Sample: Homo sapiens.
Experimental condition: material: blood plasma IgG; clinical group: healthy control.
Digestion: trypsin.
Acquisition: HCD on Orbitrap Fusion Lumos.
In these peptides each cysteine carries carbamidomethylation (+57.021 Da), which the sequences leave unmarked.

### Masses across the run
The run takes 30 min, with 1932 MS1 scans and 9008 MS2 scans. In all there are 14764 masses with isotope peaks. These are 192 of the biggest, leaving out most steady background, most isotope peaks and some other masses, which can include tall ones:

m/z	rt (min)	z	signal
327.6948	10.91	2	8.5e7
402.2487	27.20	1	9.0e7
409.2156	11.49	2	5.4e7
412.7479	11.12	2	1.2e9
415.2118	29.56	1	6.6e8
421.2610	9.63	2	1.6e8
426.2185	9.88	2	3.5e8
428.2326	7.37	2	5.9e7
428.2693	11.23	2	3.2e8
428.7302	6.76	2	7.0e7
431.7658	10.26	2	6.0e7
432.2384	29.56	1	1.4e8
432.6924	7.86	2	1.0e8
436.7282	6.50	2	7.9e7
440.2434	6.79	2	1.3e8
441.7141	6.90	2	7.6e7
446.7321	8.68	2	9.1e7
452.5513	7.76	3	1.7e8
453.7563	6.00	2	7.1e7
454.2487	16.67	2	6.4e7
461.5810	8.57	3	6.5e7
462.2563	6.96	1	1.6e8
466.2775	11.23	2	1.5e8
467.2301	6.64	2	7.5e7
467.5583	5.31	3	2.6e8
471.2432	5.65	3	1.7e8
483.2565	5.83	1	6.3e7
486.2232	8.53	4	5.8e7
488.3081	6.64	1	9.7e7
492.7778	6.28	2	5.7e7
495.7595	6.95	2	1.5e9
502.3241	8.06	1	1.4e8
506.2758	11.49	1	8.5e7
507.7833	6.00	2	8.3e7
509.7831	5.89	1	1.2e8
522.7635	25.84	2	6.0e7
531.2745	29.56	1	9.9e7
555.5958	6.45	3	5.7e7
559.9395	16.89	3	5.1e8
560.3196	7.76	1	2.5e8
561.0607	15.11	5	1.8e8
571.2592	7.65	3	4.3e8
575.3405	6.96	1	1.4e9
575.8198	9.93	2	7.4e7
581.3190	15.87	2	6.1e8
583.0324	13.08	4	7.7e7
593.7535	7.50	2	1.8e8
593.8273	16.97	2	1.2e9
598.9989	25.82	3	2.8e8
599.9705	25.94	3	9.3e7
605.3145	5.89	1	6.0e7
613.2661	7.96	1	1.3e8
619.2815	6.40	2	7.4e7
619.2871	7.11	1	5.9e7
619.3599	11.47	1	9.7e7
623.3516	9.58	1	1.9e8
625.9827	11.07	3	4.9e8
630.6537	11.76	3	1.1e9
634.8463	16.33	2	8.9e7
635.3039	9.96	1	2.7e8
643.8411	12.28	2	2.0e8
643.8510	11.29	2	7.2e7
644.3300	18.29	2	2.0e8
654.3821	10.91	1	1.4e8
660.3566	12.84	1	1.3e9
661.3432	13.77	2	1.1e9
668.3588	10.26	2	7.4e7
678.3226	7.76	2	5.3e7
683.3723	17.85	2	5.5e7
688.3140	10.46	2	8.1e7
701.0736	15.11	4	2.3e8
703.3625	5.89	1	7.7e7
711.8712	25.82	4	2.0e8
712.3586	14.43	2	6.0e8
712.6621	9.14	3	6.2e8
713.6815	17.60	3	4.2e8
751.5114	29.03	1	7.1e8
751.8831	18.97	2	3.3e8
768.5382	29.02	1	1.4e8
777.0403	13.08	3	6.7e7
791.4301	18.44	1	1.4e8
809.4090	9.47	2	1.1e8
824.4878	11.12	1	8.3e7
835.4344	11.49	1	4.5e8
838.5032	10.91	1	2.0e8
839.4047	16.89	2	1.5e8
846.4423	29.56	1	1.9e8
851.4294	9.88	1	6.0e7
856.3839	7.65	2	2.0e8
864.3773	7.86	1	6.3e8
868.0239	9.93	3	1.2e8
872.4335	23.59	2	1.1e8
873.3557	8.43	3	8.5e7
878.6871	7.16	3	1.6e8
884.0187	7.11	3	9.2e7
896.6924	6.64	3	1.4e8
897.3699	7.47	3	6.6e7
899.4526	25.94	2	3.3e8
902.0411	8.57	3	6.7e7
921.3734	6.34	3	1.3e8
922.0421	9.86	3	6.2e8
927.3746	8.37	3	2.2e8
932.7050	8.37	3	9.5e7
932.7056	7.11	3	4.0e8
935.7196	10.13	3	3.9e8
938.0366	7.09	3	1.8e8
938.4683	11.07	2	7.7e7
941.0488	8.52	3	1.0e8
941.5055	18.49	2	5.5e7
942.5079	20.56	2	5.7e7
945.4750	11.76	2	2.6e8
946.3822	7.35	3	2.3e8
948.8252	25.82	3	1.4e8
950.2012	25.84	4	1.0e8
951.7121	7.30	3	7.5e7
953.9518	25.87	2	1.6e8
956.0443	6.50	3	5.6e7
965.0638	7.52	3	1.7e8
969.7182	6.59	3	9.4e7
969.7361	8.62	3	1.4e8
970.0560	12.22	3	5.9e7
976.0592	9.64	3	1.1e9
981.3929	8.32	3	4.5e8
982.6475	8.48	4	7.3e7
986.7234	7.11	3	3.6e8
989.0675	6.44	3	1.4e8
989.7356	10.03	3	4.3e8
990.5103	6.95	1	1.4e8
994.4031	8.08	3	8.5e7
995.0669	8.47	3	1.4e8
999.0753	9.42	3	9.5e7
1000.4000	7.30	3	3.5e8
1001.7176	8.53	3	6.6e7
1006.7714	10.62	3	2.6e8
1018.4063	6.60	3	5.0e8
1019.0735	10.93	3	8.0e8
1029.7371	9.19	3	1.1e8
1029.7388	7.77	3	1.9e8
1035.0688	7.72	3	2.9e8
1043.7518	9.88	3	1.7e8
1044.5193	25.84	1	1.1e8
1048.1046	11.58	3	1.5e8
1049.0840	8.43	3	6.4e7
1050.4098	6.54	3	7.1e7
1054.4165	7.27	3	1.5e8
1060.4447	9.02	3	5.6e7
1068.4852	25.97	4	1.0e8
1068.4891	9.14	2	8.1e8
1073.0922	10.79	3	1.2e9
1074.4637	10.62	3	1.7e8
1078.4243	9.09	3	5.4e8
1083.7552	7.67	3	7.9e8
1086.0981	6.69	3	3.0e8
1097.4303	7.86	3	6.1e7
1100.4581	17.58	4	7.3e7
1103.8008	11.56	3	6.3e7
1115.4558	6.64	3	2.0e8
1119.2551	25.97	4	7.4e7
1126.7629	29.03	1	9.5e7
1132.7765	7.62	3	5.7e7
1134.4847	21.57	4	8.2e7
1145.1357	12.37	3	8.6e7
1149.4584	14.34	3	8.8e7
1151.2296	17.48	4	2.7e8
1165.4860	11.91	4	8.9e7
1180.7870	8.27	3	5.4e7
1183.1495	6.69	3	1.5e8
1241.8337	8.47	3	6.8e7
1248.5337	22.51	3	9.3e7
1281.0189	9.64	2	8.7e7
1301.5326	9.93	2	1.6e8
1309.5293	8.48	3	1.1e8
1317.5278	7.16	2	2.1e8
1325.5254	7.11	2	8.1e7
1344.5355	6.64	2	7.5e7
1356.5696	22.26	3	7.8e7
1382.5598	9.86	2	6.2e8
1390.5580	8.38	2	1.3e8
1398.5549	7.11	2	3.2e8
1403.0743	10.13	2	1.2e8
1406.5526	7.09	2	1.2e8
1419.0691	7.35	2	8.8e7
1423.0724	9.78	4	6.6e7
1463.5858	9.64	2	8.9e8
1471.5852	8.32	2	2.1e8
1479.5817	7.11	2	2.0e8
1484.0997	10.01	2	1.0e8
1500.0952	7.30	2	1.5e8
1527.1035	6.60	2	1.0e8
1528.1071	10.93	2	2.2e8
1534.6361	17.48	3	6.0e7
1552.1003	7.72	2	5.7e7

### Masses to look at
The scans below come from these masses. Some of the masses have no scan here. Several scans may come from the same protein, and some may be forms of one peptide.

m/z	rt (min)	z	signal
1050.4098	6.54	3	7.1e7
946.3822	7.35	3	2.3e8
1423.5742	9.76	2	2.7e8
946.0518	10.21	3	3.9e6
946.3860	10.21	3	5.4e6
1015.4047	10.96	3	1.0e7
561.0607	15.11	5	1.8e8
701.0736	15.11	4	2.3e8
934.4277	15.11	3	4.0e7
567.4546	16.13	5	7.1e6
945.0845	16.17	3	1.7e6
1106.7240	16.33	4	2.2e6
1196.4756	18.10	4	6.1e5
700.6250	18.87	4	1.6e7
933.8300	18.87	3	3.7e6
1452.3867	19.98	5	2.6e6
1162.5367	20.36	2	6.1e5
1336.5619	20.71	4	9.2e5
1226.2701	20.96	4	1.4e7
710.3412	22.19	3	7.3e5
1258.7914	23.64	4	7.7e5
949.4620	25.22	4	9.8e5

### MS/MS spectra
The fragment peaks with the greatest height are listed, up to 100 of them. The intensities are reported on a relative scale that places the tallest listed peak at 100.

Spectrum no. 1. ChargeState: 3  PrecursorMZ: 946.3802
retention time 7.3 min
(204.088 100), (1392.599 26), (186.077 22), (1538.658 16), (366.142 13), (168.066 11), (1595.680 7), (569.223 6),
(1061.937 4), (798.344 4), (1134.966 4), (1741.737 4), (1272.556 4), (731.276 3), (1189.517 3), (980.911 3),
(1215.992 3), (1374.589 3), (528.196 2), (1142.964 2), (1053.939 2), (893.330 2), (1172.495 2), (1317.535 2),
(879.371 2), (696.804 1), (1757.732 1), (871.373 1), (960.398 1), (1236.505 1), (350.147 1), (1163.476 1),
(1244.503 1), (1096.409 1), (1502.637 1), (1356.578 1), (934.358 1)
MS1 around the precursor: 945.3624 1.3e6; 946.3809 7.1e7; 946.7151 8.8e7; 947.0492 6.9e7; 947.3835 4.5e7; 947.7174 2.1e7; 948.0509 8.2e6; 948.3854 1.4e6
Fragment annotation: no ion series assigned
Candidate peptides: not identified

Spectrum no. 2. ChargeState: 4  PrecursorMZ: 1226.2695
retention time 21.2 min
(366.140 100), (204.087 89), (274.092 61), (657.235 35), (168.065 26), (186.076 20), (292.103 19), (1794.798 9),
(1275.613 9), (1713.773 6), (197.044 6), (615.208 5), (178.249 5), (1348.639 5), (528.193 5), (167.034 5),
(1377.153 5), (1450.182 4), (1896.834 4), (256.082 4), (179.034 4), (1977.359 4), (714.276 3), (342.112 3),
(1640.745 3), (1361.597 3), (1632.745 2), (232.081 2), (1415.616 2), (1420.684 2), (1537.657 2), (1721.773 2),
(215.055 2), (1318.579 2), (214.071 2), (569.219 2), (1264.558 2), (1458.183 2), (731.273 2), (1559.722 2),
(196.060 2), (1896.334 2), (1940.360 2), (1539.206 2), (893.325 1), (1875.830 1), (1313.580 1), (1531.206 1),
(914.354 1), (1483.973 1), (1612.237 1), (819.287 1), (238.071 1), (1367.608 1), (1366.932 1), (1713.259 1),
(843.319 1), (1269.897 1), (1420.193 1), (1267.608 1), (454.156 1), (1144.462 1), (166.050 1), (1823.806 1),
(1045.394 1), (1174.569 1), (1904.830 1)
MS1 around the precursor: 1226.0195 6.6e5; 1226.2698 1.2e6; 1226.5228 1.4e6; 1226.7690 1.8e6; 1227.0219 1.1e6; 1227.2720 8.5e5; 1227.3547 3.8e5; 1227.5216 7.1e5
Fragment annotation:
- HexHexNAc oxonium, 366.14
- HexNAc oxonium, 204.09
- NeuAc-H2O oxonium, 274.09
- HexHexNAcNeuAc oxonium, 657.24
- HexNAc-2H2O oxonium, 168.07
- HexNAc-H2O oxonium, 186.08
- NeuAc oxonium, 292.10
- Y1 2+, 1275.61
- y5, 615.21
- Y1+Fuc 2+, 1348.64
- Hex2HexNAc oxonium, 528.19
- Y2 2+, 1377.15
- Y2+Fuc 2+, 1450.18
- y6, 714.28
- y2, 342.11
- Y3 2+, 1458.18
- Y4 2+, 1539.21
- y8, 914.35
- y7, 843.32
- y10, 1144.46
- y9, 1045.39
Candidate peptides:
1) LAGKPTHVN(HexNAc5Hex5Fuc1NeuAc2)VSVVMAEVDGTCY via the M+1 peak: 90%
From: Isoform 1 of Immunoglobulin heavy constant alpha 1 (IGHA1, P01876-1)

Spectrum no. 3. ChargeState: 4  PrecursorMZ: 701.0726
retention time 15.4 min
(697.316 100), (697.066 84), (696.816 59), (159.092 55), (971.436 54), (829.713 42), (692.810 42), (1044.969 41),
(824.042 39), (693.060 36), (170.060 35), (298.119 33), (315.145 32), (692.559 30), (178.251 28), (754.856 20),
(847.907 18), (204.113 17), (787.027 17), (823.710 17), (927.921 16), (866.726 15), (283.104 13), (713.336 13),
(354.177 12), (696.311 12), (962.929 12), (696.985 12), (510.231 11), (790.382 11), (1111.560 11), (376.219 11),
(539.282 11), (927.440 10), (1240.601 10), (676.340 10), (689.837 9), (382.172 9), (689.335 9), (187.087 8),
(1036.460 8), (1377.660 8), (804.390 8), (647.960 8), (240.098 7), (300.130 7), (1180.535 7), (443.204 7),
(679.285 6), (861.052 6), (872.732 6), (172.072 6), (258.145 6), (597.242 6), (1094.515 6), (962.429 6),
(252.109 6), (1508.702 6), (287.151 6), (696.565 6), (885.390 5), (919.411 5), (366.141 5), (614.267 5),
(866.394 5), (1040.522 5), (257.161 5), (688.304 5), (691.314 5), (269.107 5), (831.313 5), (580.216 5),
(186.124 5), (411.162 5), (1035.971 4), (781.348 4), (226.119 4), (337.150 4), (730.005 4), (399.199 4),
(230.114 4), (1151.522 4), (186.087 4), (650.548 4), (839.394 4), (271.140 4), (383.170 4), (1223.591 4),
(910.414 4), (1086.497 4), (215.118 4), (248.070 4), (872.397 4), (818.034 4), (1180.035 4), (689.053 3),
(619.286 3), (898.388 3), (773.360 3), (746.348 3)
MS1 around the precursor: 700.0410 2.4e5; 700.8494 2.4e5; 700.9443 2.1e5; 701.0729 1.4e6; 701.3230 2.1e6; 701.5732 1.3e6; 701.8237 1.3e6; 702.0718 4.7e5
Fragment annotation:
- parent-NH3 4+ 2nd isotope, 697.32
- parent-NH3 4+ isotope, 697.07
- parent-NH3 4+, 696.82
- imm. W, 159.09
- y16 2+, 971.44
- y21 3+, 829.71
- y17 2+, 1044.97
- b2-NH3, 298.12
- b2, 315.15
- y12 2+, 754.86
- y14 2+, 847.91
- y20 3+, 787.03
- y15 2+, 927.92
- b6, 713.34
- b6-NH3, 696.31
- y16-NH3 2+, 962.93
- y17 3+, 696.99
- y6, 790.38
- y9, 1111.56
- y3, 376.22
- y4, 539.28
- y7, 927.44
- y10, 1240.60
- y5, 676.34
- y11 2+ isotope, 689.84
- y11 2+, 689.34
- y17-NH3 2+, 1036.46
- y11, 1377.66
- y13 2+, 804.39
- y16 3+, 647.96
- QGN internal, 300.13
- y20 2+ isotope, 1180.54
- b3, 443.20
- y22 3+ isotope, 872.73
- GN internal, 172.07
- y2-NH3, 258.15
- b5-NH3, 597.24
- y16-H2O 2+, 962.43
- HN internal, 252.11
- y12, 1508.70
- a2, 287.15
- parent-H2O 4+, 696.57
- y15-NH3 2+, 919.41
- b5, 614.27
- y8, 1040.52
- y2-H2O, 257.16
- MH internal, 269.11
- y17-H2O 2+, 1035.97
- y5 3+, 226.12
- y18 3+, 730.01
- QGNV internal, 399.20
- TQ internal, 230.11
- y19 2+, 1151.52
- QG internal, 186.09
- y14-NH3 2+, 839.39
- GNV internal, 271.14
- y7-NH3, 910.41
- SC internal, 248.07
- y22 3+, 872.40
- y20 2+, 1180.04
- y6-NH3, 773.36
- y12-NH3 2+, 746.35
Candidate peptides:
1) WQQGNVFSCSVMHEALHNHYTQK: 99%
From: Immunoglobulin gamma-1 heavy chain (P0DOX5) (or a close relative)

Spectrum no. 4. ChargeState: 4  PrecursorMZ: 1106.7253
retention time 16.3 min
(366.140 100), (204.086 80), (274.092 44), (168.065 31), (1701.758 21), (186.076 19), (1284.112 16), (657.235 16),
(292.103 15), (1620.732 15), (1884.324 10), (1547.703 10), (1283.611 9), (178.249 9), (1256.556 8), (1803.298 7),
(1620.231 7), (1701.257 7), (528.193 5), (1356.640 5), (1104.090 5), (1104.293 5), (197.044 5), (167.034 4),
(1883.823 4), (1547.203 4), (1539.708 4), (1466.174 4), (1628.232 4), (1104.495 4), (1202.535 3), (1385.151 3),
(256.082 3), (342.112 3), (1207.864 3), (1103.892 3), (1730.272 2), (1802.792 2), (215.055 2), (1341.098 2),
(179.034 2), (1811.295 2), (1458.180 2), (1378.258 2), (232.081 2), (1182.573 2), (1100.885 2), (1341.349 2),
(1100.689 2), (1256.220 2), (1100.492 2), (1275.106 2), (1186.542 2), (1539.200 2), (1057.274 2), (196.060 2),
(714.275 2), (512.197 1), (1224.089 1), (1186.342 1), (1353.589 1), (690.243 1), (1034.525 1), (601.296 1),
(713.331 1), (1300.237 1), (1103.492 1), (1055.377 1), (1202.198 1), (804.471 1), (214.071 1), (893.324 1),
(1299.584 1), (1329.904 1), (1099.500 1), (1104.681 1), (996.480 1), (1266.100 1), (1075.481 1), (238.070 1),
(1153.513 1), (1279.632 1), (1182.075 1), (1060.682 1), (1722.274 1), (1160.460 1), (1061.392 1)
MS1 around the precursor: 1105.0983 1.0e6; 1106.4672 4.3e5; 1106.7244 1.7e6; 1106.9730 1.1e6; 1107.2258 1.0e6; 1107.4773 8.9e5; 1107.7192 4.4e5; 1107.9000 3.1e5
Fragment annotation:
- HexHexNAc oxonium, 366.14
- HexNAc oxonium, 204.09
- NeuAc-H2O oxonium, 274.09
- HexNAc-2H2O oxonium, 168.07
- HexNAc-H2O oxonium, 186.08
- Y1 2+ isotope, 1284.11
- HexHexNAcNeuAc oxonium, 657.24
- NeuAc oxonium, 292.10
- Y4 2+ isotope, 1547.70
- Y1 2+, 1283.61
- Hex2HexNAc oxonium, 528.19
- Y1+Fuc 2+, 1356.64
- Y4 2+, 1547.20
- Y3 2+, 1466.17
- Y5 2+, 1628.23
- Y2 2+, 1385.15
- y2, 342.11
- Y2+Fuc 2+, 1458.18
- Y0 2+ isotope, 1182.57
- y6, 714.28
- HexHexNAcFuc oxonium, 512.20
- b8, 804.47
- Y0 2+, 1182.08
- y10, 1160.46
- y9, 1061.39
Candidate peptides:
1) LAGKPTHVN(HexNAc4Hex5Fuc1NeuAc1)VSVVM(ox)AEVDGTCY via the M+1 peak: 90%
From: Isoform 1 of Immunoglobulin heavy constant alpha 1 (IGHA1, P01876-1)

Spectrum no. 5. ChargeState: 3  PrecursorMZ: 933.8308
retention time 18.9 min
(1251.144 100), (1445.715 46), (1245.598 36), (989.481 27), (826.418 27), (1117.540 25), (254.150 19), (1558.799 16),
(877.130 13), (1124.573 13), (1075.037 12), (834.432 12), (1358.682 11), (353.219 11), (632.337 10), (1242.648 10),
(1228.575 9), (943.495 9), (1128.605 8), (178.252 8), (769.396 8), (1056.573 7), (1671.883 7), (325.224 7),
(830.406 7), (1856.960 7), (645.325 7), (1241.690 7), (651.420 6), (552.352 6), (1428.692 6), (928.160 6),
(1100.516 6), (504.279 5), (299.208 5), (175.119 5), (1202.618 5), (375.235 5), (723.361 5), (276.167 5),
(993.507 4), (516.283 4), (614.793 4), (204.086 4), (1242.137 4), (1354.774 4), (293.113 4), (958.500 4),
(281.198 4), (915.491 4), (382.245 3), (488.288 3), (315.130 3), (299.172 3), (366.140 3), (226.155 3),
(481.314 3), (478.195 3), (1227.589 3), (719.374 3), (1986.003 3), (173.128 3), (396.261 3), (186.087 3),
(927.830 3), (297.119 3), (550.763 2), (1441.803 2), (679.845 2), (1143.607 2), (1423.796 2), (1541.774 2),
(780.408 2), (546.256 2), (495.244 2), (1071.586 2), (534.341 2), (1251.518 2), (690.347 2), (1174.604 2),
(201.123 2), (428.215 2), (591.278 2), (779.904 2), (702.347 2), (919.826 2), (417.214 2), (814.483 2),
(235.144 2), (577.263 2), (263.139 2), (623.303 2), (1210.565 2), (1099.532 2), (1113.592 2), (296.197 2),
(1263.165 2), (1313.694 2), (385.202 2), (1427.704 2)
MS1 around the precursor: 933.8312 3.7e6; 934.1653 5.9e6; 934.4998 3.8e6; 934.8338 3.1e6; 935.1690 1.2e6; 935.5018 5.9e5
Fragment annotation:
- y22 2+, 1251.14
- y12, 1445.72
- y10, 1245.60
- y8, 989.48
- y7, 826.42
- y9, 1117.54
- PGV internal, 254.15
- y13, 1558.80
- y23 3+, 877.13
- y19 2+, 1124.57
- y18 2+, 1075.04
- y22 3+, 834.43
- y11, 1358.68
- PGVV internal, 353.22
- y5, 632.34
- y22-H2O 2+ isotope, 1242.65
- y10-NH3, 1228.58
- b11, 1128.61
- y6, 769.40
- y14, 1671.88
- y16, 1856.96
- PGVVYE internal, 645.33
- b12, 1241.69
- b7, 651.42
- b6, 552.35
- y12-NH3, 1428.69
- parent-NH3 3+, 928.16
- y9-NH3, 1100.52
- y4, 504.28
- b3, 299.21
- y1, 175.12
- y21 2+, 1202.62
- y3, 375.24
- y12 2+, 723.36
- y2, 276.17
- y17 2+, 993.51
- PGVVY internal, 516.28
- y10-NH3 2+, 614.79
- y22-H2O 2+, 1242.14
- b13, 1354.77
- YE internal, 293.11
- b3-H2O, 281.20
- KPGV internal, 382.25
- EGQ internal, 315.13
- GQL internal, 299.17
- KP internal, 226.16
- YEGQ internal, 478.20
- y10-H2O, 1227.59
- y17, 1986.00
- IS-CO internal, 173.13
- b4, 396.26
- GQ internal, 186.09
- parent-H2O 3+, 927.83
- EGQ-H2O internal, 297.12
- y9-NH3 2+, 550.76
- b14, 1441.80
- y11 2+, 679.85
- b14-H2O, 1423.80
- y13-NH3, 1541.77
- y13 2+ isotope, 780.41
- y8 2+, 495.24
- b6-H2O, 534.34
- IS internal, 201.12
- EGQL internal, 428.22
- y13 2+, 779.90
- b8, 814.48
- VY-CO internal, 235.14
- VY internal, 263.14
- y10 2+, 623.30
- y9-H2O, 1099.53
- y6 2+, 385.20
- y12-H2O, 1427.70
Candidate peptides:
1) GLKPGVVYEGQLISIQQYGHQEVTR: 99%
From: Fibronectin (FN1, P02751)

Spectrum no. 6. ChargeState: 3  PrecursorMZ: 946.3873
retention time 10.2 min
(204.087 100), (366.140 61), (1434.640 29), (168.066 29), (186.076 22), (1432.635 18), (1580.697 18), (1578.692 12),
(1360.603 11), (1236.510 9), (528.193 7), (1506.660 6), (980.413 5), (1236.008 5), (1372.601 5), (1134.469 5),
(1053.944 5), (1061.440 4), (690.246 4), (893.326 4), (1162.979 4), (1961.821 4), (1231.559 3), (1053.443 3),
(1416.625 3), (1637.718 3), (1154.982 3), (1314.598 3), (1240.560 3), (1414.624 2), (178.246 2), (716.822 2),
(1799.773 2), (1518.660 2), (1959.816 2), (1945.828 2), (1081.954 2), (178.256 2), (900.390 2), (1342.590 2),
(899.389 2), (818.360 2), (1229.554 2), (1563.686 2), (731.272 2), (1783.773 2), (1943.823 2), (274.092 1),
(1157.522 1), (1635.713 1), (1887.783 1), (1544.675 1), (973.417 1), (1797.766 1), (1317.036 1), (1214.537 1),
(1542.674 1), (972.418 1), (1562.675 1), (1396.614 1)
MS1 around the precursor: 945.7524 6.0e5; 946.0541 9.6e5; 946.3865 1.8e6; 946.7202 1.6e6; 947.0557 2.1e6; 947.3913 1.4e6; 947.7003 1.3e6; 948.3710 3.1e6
Fragment annotation: no ion series assigned
Candidate peptides: none found

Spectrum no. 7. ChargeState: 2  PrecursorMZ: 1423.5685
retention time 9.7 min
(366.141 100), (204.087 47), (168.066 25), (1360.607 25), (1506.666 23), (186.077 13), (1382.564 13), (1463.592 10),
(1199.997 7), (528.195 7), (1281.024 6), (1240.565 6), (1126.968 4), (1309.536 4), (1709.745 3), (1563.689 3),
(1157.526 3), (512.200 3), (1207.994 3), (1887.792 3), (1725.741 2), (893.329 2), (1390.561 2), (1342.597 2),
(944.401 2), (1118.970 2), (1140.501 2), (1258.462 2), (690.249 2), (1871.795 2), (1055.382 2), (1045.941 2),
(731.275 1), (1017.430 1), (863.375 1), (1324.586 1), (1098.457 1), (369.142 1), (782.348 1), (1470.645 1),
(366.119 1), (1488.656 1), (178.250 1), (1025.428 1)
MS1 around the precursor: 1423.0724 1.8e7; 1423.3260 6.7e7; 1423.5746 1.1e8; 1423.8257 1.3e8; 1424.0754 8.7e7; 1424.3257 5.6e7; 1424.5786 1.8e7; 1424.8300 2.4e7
Fragment annotation: no ion series assigned
Candidate peptides: no peptide assigned

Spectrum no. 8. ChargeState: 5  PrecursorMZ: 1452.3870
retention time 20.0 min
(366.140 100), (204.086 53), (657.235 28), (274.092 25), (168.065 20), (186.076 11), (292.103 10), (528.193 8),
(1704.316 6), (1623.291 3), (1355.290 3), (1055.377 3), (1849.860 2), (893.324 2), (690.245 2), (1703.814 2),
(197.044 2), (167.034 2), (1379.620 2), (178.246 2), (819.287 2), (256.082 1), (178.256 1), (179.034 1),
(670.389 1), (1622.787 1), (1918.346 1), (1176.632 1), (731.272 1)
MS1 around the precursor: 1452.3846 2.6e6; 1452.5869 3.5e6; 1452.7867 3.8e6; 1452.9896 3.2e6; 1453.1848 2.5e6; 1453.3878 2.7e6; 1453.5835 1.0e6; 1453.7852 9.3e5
Fragment annotation: no ion series assigned
Candidate peptides: no reliable match

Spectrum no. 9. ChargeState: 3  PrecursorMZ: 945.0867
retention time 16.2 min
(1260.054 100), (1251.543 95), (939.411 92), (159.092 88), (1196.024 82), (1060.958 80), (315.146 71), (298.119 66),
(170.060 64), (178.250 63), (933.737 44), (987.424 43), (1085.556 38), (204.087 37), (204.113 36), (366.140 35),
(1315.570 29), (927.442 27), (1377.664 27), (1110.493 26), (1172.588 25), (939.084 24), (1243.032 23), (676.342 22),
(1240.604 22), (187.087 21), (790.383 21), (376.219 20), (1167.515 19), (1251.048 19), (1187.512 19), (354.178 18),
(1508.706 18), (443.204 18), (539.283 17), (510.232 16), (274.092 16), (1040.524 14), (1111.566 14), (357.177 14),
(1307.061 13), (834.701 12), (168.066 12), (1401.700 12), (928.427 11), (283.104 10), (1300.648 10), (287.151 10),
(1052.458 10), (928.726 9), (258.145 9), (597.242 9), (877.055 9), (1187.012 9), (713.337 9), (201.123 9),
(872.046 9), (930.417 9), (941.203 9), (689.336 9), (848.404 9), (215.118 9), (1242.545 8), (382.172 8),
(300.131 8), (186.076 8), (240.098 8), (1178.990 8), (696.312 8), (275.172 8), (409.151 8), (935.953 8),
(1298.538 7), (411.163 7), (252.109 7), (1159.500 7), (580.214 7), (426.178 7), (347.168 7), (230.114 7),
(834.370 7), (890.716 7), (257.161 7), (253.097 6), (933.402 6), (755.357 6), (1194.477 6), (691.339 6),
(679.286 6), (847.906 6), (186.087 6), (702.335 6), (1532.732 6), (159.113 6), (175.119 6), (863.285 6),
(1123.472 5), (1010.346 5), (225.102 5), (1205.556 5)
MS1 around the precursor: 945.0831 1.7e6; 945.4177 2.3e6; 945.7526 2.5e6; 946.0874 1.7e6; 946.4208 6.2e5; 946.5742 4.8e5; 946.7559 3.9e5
Fragment annotation: no ion series assigned
Candidate peptides: no peptide assigned

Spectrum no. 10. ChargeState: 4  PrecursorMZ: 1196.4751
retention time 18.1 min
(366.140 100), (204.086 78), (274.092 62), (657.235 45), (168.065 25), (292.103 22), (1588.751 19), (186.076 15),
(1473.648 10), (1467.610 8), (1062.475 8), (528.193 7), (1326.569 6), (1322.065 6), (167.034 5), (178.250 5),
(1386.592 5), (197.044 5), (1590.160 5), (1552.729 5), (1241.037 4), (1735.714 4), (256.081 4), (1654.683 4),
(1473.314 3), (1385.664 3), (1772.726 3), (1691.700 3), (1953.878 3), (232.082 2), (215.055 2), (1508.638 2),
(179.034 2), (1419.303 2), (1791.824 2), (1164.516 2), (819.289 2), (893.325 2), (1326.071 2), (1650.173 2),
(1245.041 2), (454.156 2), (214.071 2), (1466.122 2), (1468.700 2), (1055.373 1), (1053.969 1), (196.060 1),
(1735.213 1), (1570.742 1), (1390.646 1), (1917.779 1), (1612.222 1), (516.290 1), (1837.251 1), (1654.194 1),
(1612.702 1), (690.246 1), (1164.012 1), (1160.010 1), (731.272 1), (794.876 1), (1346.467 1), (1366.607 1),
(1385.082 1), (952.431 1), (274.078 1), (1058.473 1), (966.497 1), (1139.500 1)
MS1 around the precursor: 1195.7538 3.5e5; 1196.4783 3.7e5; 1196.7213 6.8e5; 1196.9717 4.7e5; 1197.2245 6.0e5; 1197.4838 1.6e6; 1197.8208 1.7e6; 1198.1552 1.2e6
Fragment annotation: no ion series assigned
Candidate peptides: unidentified

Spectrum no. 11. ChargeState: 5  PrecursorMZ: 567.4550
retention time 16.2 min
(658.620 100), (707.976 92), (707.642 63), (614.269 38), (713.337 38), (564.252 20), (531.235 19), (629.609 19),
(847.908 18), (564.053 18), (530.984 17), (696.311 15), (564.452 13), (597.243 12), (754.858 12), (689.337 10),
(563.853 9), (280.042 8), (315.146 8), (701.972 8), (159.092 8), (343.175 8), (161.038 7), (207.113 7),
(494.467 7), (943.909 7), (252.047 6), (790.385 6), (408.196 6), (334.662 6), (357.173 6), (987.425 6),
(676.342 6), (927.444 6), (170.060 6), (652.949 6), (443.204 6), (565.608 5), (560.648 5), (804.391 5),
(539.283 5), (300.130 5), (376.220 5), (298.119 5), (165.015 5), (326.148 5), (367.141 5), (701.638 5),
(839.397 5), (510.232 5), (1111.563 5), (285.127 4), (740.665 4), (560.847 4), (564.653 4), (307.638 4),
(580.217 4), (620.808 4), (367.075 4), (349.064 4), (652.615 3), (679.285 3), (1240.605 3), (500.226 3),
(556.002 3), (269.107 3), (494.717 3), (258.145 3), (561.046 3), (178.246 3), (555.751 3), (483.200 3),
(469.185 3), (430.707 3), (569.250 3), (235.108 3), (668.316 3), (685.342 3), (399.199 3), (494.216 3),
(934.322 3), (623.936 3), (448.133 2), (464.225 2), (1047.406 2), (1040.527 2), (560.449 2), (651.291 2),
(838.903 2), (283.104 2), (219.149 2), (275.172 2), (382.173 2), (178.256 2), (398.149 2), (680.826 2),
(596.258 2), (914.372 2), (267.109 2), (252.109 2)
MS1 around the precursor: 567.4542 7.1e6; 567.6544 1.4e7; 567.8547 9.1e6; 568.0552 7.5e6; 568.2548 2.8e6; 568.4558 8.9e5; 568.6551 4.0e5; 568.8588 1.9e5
Fragment annotation: no ion series assigned
Candidate peptides: no confident match

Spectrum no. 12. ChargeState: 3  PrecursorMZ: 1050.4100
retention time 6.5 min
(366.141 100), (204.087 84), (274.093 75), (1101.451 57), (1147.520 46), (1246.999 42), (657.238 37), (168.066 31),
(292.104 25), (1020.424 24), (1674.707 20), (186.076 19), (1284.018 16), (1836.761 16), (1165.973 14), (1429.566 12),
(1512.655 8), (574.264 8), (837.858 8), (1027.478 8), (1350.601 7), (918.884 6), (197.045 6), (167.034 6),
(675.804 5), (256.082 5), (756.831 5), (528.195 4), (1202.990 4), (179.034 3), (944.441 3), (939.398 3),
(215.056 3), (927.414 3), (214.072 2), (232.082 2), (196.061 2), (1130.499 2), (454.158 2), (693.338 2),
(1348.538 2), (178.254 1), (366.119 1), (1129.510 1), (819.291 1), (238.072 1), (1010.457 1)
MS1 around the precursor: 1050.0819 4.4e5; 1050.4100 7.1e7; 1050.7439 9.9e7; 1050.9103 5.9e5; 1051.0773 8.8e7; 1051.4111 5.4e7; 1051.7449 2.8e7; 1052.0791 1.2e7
Fragment annotation: no ion series assigned
Candidate peptides: none found

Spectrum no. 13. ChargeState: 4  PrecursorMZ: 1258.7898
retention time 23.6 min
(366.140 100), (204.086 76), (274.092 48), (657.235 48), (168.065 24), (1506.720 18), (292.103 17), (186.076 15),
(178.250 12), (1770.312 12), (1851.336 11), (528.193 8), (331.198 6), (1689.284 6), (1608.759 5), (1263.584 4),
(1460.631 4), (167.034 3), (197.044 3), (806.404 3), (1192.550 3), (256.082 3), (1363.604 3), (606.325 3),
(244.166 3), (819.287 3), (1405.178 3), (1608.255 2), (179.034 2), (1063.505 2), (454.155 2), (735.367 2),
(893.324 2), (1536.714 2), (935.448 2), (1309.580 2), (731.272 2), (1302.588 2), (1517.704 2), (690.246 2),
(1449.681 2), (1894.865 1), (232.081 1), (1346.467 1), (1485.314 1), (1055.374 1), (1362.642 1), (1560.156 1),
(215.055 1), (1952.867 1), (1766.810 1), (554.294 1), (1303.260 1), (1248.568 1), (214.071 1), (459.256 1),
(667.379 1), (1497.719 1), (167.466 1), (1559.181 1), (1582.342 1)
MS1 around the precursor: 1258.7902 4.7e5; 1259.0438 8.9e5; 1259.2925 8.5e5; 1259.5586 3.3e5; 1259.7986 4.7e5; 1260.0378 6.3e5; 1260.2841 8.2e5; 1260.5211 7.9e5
Fragment annotation:
- HexHexNAc oxonium, 366.14
- HexNAc oxonium, 204.09
- HexNAc-2H2O oxonium, 168.07
- Y1 2+, 1506.72
- HexNAc-H2O oxonium, 186.08
- Y4 2+, 1770.31
- Y5 2+, 1851.34
- Hex2HexNAc oxonium, 528.19
- y3, 331.20
- Y3 2+, 1689.28
- Y2 2+ isotope, 1608.76
- y11, 1263.58
- y7, 806.40
- y10, 1192.55
- y5, 606.33
- y2, 244.17
- Y0 2+, 1405.18
- Y2 2+, 1608.26
- y9, 1063.51
- y6, 735.37
- y14, 1536.71
- y8, 935.45
- y13, 1449.68
- y17, 1894.87
- y12, 1362.64
- y16, 1766.81
- b5, 554.29
- y4, 459.26
- b6, 667.38
Candidate peptides:
1) LPTQNITFQTESSVAEQEAEFQSPK with an N-glycan of about 2223 Da, composition not settled: 90%
From: Inter-alpha-trypsin inhibitor heavy chain H4 (ITIH4, Q14624)

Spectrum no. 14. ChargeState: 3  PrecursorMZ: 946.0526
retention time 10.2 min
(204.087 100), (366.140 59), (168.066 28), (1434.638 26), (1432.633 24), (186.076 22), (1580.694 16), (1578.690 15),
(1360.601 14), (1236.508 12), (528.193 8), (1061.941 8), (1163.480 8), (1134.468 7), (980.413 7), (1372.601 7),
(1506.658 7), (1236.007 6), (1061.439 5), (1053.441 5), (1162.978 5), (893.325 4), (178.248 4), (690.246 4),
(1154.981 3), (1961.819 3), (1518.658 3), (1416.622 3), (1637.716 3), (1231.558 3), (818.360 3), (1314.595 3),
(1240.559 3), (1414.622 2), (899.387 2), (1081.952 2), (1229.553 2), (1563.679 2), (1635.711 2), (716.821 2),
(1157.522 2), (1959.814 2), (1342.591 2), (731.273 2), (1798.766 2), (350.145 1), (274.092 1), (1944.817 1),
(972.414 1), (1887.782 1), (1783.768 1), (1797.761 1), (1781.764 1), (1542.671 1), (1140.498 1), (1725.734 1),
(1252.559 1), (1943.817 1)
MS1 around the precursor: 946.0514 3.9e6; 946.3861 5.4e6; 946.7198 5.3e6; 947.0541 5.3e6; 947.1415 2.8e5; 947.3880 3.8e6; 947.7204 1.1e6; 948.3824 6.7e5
Fragment annotation: no ion series assigned
Candidate peptides: unassigned

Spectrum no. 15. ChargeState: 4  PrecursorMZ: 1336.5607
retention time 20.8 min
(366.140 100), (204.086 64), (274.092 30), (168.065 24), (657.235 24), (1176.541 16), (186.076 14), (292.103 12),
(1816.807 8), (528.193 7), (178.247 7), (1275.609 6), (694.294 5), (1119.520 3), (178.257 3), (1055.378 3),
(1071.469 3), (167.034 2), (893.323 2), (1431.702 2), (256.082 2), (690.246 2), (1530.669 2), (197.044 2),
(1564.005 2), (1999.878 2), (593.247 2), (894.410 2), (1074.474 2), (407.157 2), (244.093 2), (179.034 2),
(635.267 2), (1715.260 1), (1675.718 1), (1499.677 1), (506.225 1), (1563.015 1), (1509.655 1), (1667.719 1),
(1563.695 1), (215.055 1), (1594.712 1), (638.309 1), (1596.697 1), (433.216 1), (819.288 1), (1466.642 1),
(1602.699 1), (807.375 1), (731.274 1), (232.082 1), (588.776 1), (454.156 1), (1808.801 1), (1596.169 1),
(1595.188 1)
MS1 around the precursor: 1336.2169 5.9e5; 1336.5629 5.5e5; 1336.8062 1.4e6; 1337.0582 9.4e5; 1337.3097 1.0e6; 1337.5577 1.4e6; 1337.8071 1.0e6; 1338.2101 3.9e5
Fragment annotation:
- HexHexNAc oxonium, 366.14
- HexNAc oxonium, 204.09
- NeuAc-H2O oxonium, 274.09
- HexNAc-2H2O oxonium, 168.07
- HexHexNAcNeuAc oxonium, 657.24
- y11, 1176.54
- HexNAc-H2O oxonium, 186.08
- NeuAc oxonium, 292.10
- Y1 2+, 1816.81
- Hex2HexNAc oxonium, 528.19
- y12, 1275.61
- y6, 694.29
- y10, 1119.52
- y20 2+, 1071.47
- y14, 1431.70
- y5, 593.25
- y8, 894.41
- b9, 1074.47
- b3, 407.16
- b2, 244.09
- b5, 635.27
- Y0 2+, 1715.26
- b4, 506.23
- y12 2+, 638.31
- y4, 433.22
- y7, 807.38
- y11 2+, 588.78
Candidate peptides:
1) DQYVEPEN(HexNAc4Hex5NeuAc1)VTIQCDSGYGVVGPQSITCSGNR: 90%
From: C4b-binding protein alpha chain (C4BPA, P04003)

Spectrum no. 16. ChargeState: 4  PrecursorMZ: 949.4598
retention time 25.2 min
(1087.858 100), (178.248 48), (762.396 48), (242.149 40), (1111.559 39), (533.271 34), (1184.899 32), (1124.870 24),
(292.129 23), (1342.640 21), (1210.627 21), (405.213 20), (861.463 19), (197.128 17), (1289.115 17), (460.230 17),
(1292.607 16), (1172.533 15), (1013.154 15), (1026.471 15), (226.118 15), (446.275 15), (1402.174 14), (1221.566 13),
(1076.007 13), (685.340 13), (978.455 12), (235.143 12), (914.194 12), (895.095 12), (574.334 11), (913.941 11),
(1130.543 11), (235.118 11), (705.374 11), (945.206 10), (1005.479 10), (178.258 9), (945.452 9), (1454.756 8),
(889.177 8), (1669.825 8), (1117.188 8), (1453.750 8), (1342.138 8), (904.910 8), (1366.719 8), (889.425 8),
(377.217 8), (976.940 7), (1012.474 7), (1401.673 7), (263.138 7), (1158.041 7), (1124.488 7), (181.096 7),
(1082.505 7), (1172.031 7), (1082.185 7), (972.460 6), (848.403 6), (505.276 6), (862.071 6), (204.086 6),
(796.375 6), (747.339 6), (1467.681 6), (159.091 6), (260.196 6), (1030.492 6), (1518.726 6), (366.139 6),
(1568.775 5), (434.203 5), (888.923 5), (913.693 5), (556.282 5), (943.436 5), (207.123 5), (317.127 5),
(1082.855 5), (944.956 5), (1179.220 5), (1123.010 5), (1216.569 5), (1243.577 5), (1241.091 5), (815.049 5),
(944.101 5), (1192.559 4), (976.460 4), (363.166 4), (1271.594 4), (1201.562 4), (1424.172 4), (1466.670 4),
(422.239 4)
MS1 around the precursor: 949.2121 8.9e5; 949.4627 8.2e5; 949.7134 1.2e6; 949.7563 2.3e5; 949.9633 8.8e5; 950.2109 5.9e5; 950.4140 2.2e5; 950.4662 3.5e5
Fragment annotation:
- y29 3+, 1087.86
- y6, 762.40
- b3, 242.15
- y9, 1111.56
- b5, 533.27
- y31 3+, 1184.90
- YQ internal, 292.13
- b25 2+ isotope, 1342.64
- y10, 1210.63
- b4, 405.21
- y7, 861.46
- y23 2+, 1289.12
- PQPH internal, 460.23
- b24 2+, 1292.61
- QP internal, 226.12
- y3, 446.28
- y25 2+ isotope, 1402.17
- PQPHPQ internal, 685.34
- b27 3+, 978.46
- VY-CO internal, 235.14
- y32 4+ 2nd isotope, 914.19
- b25 3+, 895.10
- y4, 574.33
- y32 4+ isotope, 913.94
- y30 3+, 1130.54
- PH internal, 235.12
- y5, 705.37
- parent-NH3 4+ isotope, 945.21
- parent-NH3 4+ 2nd isotope, 945.45
- y13 isotope, 1454.76
- y31 4+ isotope, 889.18
- y15, 1669.83
- y13, 1453.75
- b25 2+, 1342.14
- y12, 1366.72
- y31 4+ 2nd isotope, 889.43
- a4, 377.22
- y25 2+, 1401.67
- VY internal, 263.14
- a5, 505.28
- b24 3+, 862.07
- imm. W, 159.09
- y2, 260.20
- b29 3+, 1030.49
- y27 2+, 1518.73
- y14, 1568.78
- y31 4+, 888.92
- y32 4+, 913.69
- y9 2+, 556.28
- PH-CO internal, 207.12
- GMQ internal, 317.13
- parent-NH3 4+, 944.96
- b33 3+, 1216.57
Candidate peptides:
1) AAVYQPQPHPQPPPYGHCVTDSGVVYSVGMQWLK via the M+1 peak: 45%
2) AAVYQPQ(deam)PHPQPPPYGHCVTDSGVVYSVGMQWLK: 35%
3) AAVYQPQPHPQ(deam)PPPYGHCVTDSGVVYSVGMQWLK: 10%
4) something else: 10%
From: Fibronectin (FN1, P02751)

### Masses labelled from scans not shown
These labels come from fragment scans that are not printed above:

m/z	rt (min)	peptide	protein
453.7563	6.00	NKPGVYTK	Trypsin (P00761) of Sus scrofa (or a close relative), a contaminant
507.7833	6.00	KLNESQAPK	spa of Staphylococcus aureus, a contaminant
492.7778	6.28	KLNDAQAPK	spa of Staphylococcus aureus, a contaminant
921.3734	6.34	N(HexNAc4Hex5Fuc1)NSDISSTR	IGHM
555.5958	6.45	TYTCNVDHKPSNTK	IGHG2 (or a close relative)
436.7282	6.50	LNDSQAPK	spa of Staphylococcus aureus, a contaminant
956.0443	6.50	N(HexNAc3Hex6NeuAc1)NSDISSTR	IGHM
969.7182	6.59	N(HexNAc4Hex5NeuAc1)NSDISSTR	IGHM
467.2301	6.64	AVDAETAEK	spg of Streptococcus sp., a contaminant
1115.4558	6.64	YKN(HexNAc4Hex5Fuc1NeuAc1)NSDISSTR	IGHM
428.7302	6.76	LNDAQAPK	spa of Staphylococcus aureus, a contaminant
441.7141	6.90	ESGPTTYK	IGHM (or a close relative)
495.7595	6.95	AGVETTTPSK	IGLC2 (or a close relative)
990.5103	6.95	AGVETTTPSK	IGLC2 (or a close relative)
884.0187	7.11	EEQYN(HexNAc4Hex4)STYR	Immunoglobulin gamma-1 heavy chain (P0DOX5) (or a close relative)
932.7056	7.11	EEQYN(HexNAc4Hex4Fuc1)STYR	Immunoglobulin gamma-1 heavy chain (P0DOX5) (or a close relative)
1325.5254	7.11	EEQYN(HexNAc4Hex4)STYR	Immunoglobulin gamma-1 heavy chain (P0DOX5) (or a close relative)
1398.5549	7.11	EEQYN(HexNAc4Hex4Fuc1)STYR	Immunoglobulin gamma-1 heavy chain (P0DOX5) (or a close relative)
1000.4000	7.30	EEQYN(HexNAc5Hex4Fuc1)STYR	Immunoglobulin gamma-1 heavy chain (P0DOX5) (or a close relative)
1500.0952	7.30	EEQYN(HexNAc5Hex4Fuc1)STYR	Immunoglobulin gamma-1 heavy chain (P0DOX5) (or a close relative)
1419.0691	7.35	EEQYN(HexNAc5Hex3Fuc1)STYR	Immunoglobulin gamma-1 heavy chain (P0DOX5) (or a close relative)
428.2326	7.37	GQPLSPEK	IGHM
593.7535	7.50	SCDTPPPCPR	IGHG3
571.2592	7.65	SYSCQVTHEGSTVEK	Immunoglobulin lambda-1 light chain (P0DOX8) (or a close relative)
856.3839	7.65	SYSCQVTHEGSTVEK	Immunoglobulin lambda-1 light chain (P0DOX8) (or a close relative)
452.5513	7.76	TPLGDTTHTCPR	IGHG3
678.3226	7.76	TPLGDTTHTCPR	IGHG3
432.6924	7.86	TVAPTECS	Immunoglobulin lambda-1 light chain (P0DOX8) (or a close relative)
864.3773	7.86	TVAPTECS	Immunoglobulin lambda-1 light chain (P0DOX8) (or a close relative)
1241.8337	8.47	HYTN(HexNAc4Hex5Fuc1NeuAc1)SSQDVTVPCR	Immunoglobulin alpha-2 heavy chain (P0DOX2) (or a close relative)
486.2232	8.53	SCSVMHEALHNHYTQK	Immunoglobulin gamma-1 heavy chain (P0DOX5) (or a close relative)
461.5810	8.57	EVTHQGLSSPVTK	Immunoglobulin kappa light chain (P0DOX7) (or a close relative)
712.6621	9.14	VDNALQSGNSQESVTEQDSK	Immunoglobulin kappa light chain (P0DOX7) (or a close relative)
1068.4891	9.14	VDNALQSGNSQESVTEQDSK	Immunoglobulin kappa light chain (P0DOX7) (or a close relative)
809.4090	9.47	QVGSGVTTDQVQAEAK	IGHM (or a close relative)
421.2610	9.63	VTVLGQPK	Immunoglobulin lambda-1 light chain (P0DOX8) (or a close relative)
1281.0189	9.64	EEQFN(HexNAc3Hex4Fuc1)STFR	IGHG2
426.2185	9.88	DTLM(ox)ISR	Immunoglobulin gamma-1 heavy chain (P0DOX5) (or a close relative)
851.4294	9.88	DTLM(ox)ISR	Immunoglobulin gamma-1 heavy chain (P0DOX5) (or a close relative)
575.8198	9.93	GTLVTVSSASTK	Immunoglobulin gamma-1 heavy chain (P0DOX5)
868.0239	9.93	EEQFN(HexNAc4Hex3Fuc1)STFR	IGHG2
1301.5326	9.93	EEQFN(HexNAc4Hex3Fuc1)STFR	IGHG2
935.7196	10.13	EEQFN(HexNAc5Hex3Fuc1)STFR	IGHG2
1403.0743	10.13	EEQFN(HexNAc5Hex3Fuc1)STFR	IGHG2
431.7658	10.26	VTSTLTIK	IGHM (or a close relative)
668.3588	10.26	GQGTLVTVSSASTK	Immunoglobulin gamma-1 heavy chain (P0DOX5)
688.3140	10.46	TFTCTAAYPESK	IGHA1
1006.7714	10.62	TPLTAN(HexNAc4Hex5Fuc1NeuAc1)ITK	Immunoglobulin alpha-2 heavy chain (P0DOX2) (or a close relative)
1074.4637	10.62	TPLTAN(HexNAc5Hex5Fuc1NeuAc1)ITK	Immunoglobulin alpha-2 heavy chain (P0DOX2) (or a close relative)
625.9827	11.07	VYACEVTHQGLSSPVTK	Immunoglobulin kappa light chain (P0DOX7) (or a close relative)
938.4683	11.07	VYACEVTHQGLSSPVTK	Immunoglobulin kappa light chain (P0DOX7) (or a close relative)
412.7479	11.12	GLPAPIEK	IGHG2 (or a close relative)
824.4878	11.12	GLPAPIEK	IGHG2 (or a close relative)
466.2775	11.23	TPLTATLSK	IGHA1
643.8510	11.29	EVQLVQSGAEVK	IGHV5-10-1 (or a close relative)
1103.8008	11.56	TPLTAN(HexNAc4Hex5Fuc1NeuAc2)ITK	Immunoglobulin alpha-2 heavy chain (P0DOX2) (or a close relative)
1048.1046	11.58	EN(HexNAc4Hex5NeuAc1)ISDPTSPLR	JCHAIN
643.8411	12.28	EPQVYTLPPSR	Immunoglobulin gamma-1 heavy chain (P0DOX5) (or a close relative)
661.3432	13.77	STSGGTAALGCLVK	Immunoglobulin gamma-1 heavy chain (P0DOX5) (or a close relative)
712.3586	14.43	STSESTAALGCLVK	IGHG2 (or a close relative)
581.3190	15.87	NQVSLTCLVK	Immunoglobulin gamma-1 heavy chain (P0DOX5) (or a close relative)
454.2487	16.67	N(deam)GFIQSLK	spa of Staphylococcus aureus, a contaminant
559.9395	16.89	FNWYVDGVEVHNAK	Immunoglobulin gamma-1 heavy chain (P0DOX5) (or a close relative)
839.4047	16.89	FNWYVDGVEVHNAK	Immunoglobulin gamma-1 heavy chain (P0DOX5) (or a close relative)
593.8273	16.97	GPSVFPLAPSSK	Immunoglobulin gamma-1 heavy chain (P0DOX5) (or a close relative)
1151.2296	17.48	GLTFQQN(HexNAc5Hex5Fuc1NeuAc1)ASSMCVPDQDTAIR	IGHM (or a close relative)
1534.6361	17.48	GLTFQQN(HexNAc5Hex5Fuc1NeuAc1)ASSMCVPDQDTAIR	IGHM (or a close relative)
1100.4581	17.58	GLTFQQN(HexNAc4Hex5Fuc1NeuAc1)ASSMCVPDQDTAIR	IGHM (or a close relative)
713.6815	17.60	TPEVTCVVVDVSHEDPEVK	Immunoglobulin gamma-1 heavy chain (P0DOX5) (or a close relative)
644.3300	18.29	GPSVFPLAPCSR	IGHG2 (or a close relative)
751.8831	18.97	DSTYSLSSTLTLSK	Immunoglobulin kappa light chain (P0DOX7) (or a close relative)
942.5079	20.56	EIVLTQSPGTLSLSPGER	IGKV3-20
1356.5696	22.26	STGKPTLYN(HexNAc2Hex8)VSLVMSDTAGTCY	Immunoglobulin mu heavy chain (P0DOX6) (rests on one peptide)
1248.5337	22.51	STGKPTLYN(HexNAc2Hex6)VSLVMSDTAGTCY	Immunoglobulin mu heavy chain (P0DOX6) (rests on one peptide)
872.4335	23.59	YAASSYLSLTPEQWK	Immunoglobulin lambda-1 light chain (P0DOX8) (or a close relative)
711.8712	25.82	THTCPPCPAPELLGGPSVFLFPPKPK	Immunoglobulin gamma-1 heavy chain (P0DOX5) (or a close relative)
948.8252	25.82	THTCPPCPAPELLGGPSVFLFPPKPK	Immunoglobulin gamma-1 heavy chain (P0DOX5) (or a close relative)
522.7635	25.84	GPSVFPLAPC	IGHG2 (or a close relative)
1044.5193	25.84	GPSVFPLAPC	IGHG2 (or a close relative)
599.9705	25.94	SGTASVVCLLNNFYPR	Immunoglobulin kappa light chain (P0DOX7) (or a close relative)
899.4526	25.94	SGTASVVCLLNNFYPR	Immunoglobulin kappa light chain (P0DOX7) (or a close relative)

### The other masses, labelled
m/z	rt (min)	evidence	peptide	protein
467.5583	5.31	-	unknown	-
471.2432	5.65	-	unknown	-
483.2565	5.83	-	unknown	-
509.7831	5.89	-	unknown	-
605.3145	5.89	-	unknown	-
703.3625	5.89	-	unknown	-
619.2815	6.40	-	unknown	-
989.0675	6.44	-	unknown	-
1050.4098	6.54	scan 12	unknown	-
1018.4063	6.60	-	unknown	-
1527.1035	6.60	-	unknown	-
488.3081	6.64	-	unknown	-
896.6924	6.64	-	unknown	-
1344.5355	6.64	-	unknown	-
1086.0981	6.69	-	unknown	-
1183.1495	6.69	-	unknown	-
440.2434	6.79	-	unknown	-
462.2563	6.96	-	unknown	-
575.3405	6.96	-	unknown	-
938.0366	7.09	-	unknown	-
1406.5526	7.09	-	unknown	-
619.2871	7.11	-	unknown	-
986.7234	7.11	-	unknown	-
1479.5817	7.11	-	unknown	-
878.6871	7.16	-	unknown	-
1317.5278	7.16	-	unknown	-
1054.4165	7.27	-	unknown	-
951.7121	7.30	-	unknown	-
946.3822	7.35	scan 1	unknown	-
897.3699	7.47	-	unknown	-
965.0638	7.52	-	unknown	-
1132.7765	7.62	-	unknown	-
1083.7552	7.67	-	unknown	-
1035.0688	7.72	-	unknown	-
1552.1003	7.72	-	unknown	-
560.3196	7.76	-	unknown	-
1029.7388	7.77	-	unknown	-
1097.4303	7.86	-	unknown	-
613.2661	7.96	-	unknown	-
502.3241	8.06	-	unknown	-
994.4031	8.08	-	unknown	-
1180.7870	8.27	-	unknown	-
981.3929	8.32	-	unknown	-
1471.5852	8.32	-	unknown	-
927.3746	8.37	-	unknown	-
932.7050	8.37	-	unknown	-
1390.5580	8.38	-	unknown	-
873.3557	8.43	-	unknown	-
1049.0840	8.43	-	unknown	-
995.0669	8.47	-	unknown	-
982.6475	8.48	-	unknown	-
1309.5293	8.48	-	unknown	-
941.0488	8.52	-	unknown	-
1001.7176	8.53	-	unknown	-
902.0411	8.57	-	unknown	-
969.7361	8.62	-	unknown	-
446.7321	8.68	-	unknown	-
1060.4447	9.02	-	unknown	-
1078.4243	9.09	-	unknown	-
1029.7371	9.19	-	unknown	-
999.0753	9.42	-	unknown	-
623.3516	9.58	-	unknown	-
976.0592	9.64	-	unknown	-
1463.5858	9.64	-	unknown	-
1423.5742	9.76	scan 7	unknown	-
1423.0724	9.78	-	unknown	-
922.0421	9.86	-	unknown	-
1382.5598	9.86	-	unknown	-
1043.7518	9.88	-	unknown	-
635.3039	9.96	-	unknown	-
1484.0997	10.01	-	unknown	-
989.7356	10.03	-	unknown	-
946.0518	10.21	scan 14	unknown	-
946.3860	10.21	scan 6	unknown	-
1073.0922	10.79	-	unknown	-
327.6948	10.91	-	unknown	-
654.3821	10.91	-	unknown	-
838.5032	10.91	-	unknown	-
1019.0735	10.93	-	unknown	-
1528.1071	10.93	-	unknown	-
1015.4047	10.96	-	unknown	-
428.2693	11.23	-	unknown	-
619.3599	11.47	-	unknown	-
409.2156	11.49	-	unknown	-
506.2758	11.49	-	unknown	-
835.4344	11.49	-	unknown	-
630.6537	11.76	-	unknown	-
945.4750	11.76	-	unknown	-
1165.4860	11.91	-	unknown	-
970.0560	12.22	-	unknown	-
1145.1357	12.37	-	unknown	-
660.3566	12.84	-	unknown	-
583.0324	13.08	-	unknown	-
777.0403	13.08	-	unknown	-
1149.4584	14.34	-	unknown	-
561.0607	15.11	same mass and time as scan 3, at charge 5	WQQGNVFSCSVMHEALHNHYTQK	Immunoglobulin gamma-1 heavy chain (P0DOX5) (or a close relative)
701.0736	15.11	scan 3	WQQGNVFSCSVMHEALHNHYTQK	Immunoglobulin gamma-1 heavy chain (P0DOX5) (or a close relative)
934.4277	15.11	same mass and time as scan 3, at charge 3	WQQGNVFSCSVMHEALHNHYTQK	Immunoglobulin gamma-1 heavy chain (P0DOX5) (or a close relative)
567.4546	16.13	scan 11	unknown	-
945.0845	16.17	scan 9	unknown	-
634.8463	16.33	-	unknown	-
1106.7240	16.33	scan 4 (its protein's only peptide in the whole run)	LAGKPTHVN(HexNAc4Hex5Fuc1NeuAc1)VSVVM(ox)AEVDGTCY via the M+1 peak	IGHA1 (rests on one peptide)
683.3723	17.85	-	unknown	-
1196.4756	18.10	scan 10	unknown	-
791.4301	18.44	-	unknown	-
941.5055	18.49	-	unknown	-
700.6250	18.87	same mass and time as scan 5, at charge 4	GLKPGVVYEGQLISIQQYGHQEVTR	FN1
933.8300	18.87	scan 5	GLKPGVVYEGQLISIQQYGHQEVTR	FN1
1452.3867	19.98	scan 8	unknown	-
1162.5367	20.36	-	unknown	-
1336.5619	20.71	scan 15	DQYVEPEN(HexNAc4Hex5NeuAc1)VTIQCDSGYGVVGPQSITCSGNR	C4BPA
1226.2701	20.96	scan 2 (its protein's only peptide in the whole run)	LAGKPTHVN(HexNAc5Hex5Fuc1NeuAc2)VSVVMAEVDGTCY via the M+1 peak	IGHA1 (rests on one peptide)
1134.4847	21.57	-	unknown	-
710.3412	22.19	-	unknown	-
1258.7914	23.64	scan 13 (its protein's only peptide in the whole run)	LPTQNITFQTESSVAEQEAEFQSPK carrying about 2223 Da of N-glycan of unsettled composition	ITIH4 (rests on one peptide)
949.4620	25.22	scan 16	AAVYQPQPHPQPPPYGHCVTDSGVVYSVGMQWLK via the M+1 peak (modification uncertain)	FN1
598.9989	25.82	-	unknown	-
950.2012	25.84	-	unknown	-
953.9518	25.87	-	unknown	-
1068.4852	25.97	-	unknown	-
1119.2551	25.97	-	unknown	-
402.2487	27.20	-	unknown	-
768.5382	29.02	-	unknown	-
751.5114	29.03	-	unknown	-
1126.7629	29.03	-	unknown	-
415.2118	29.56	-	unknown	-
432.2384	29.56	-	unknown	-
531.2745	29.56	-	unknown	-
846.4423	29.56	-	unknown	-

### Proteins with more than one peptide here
- Scans 5 and 16: 2 peptides of Fibronectin (FN1, P02751). These scans cover residues 291-324 and 670-694 of its 2477 residues.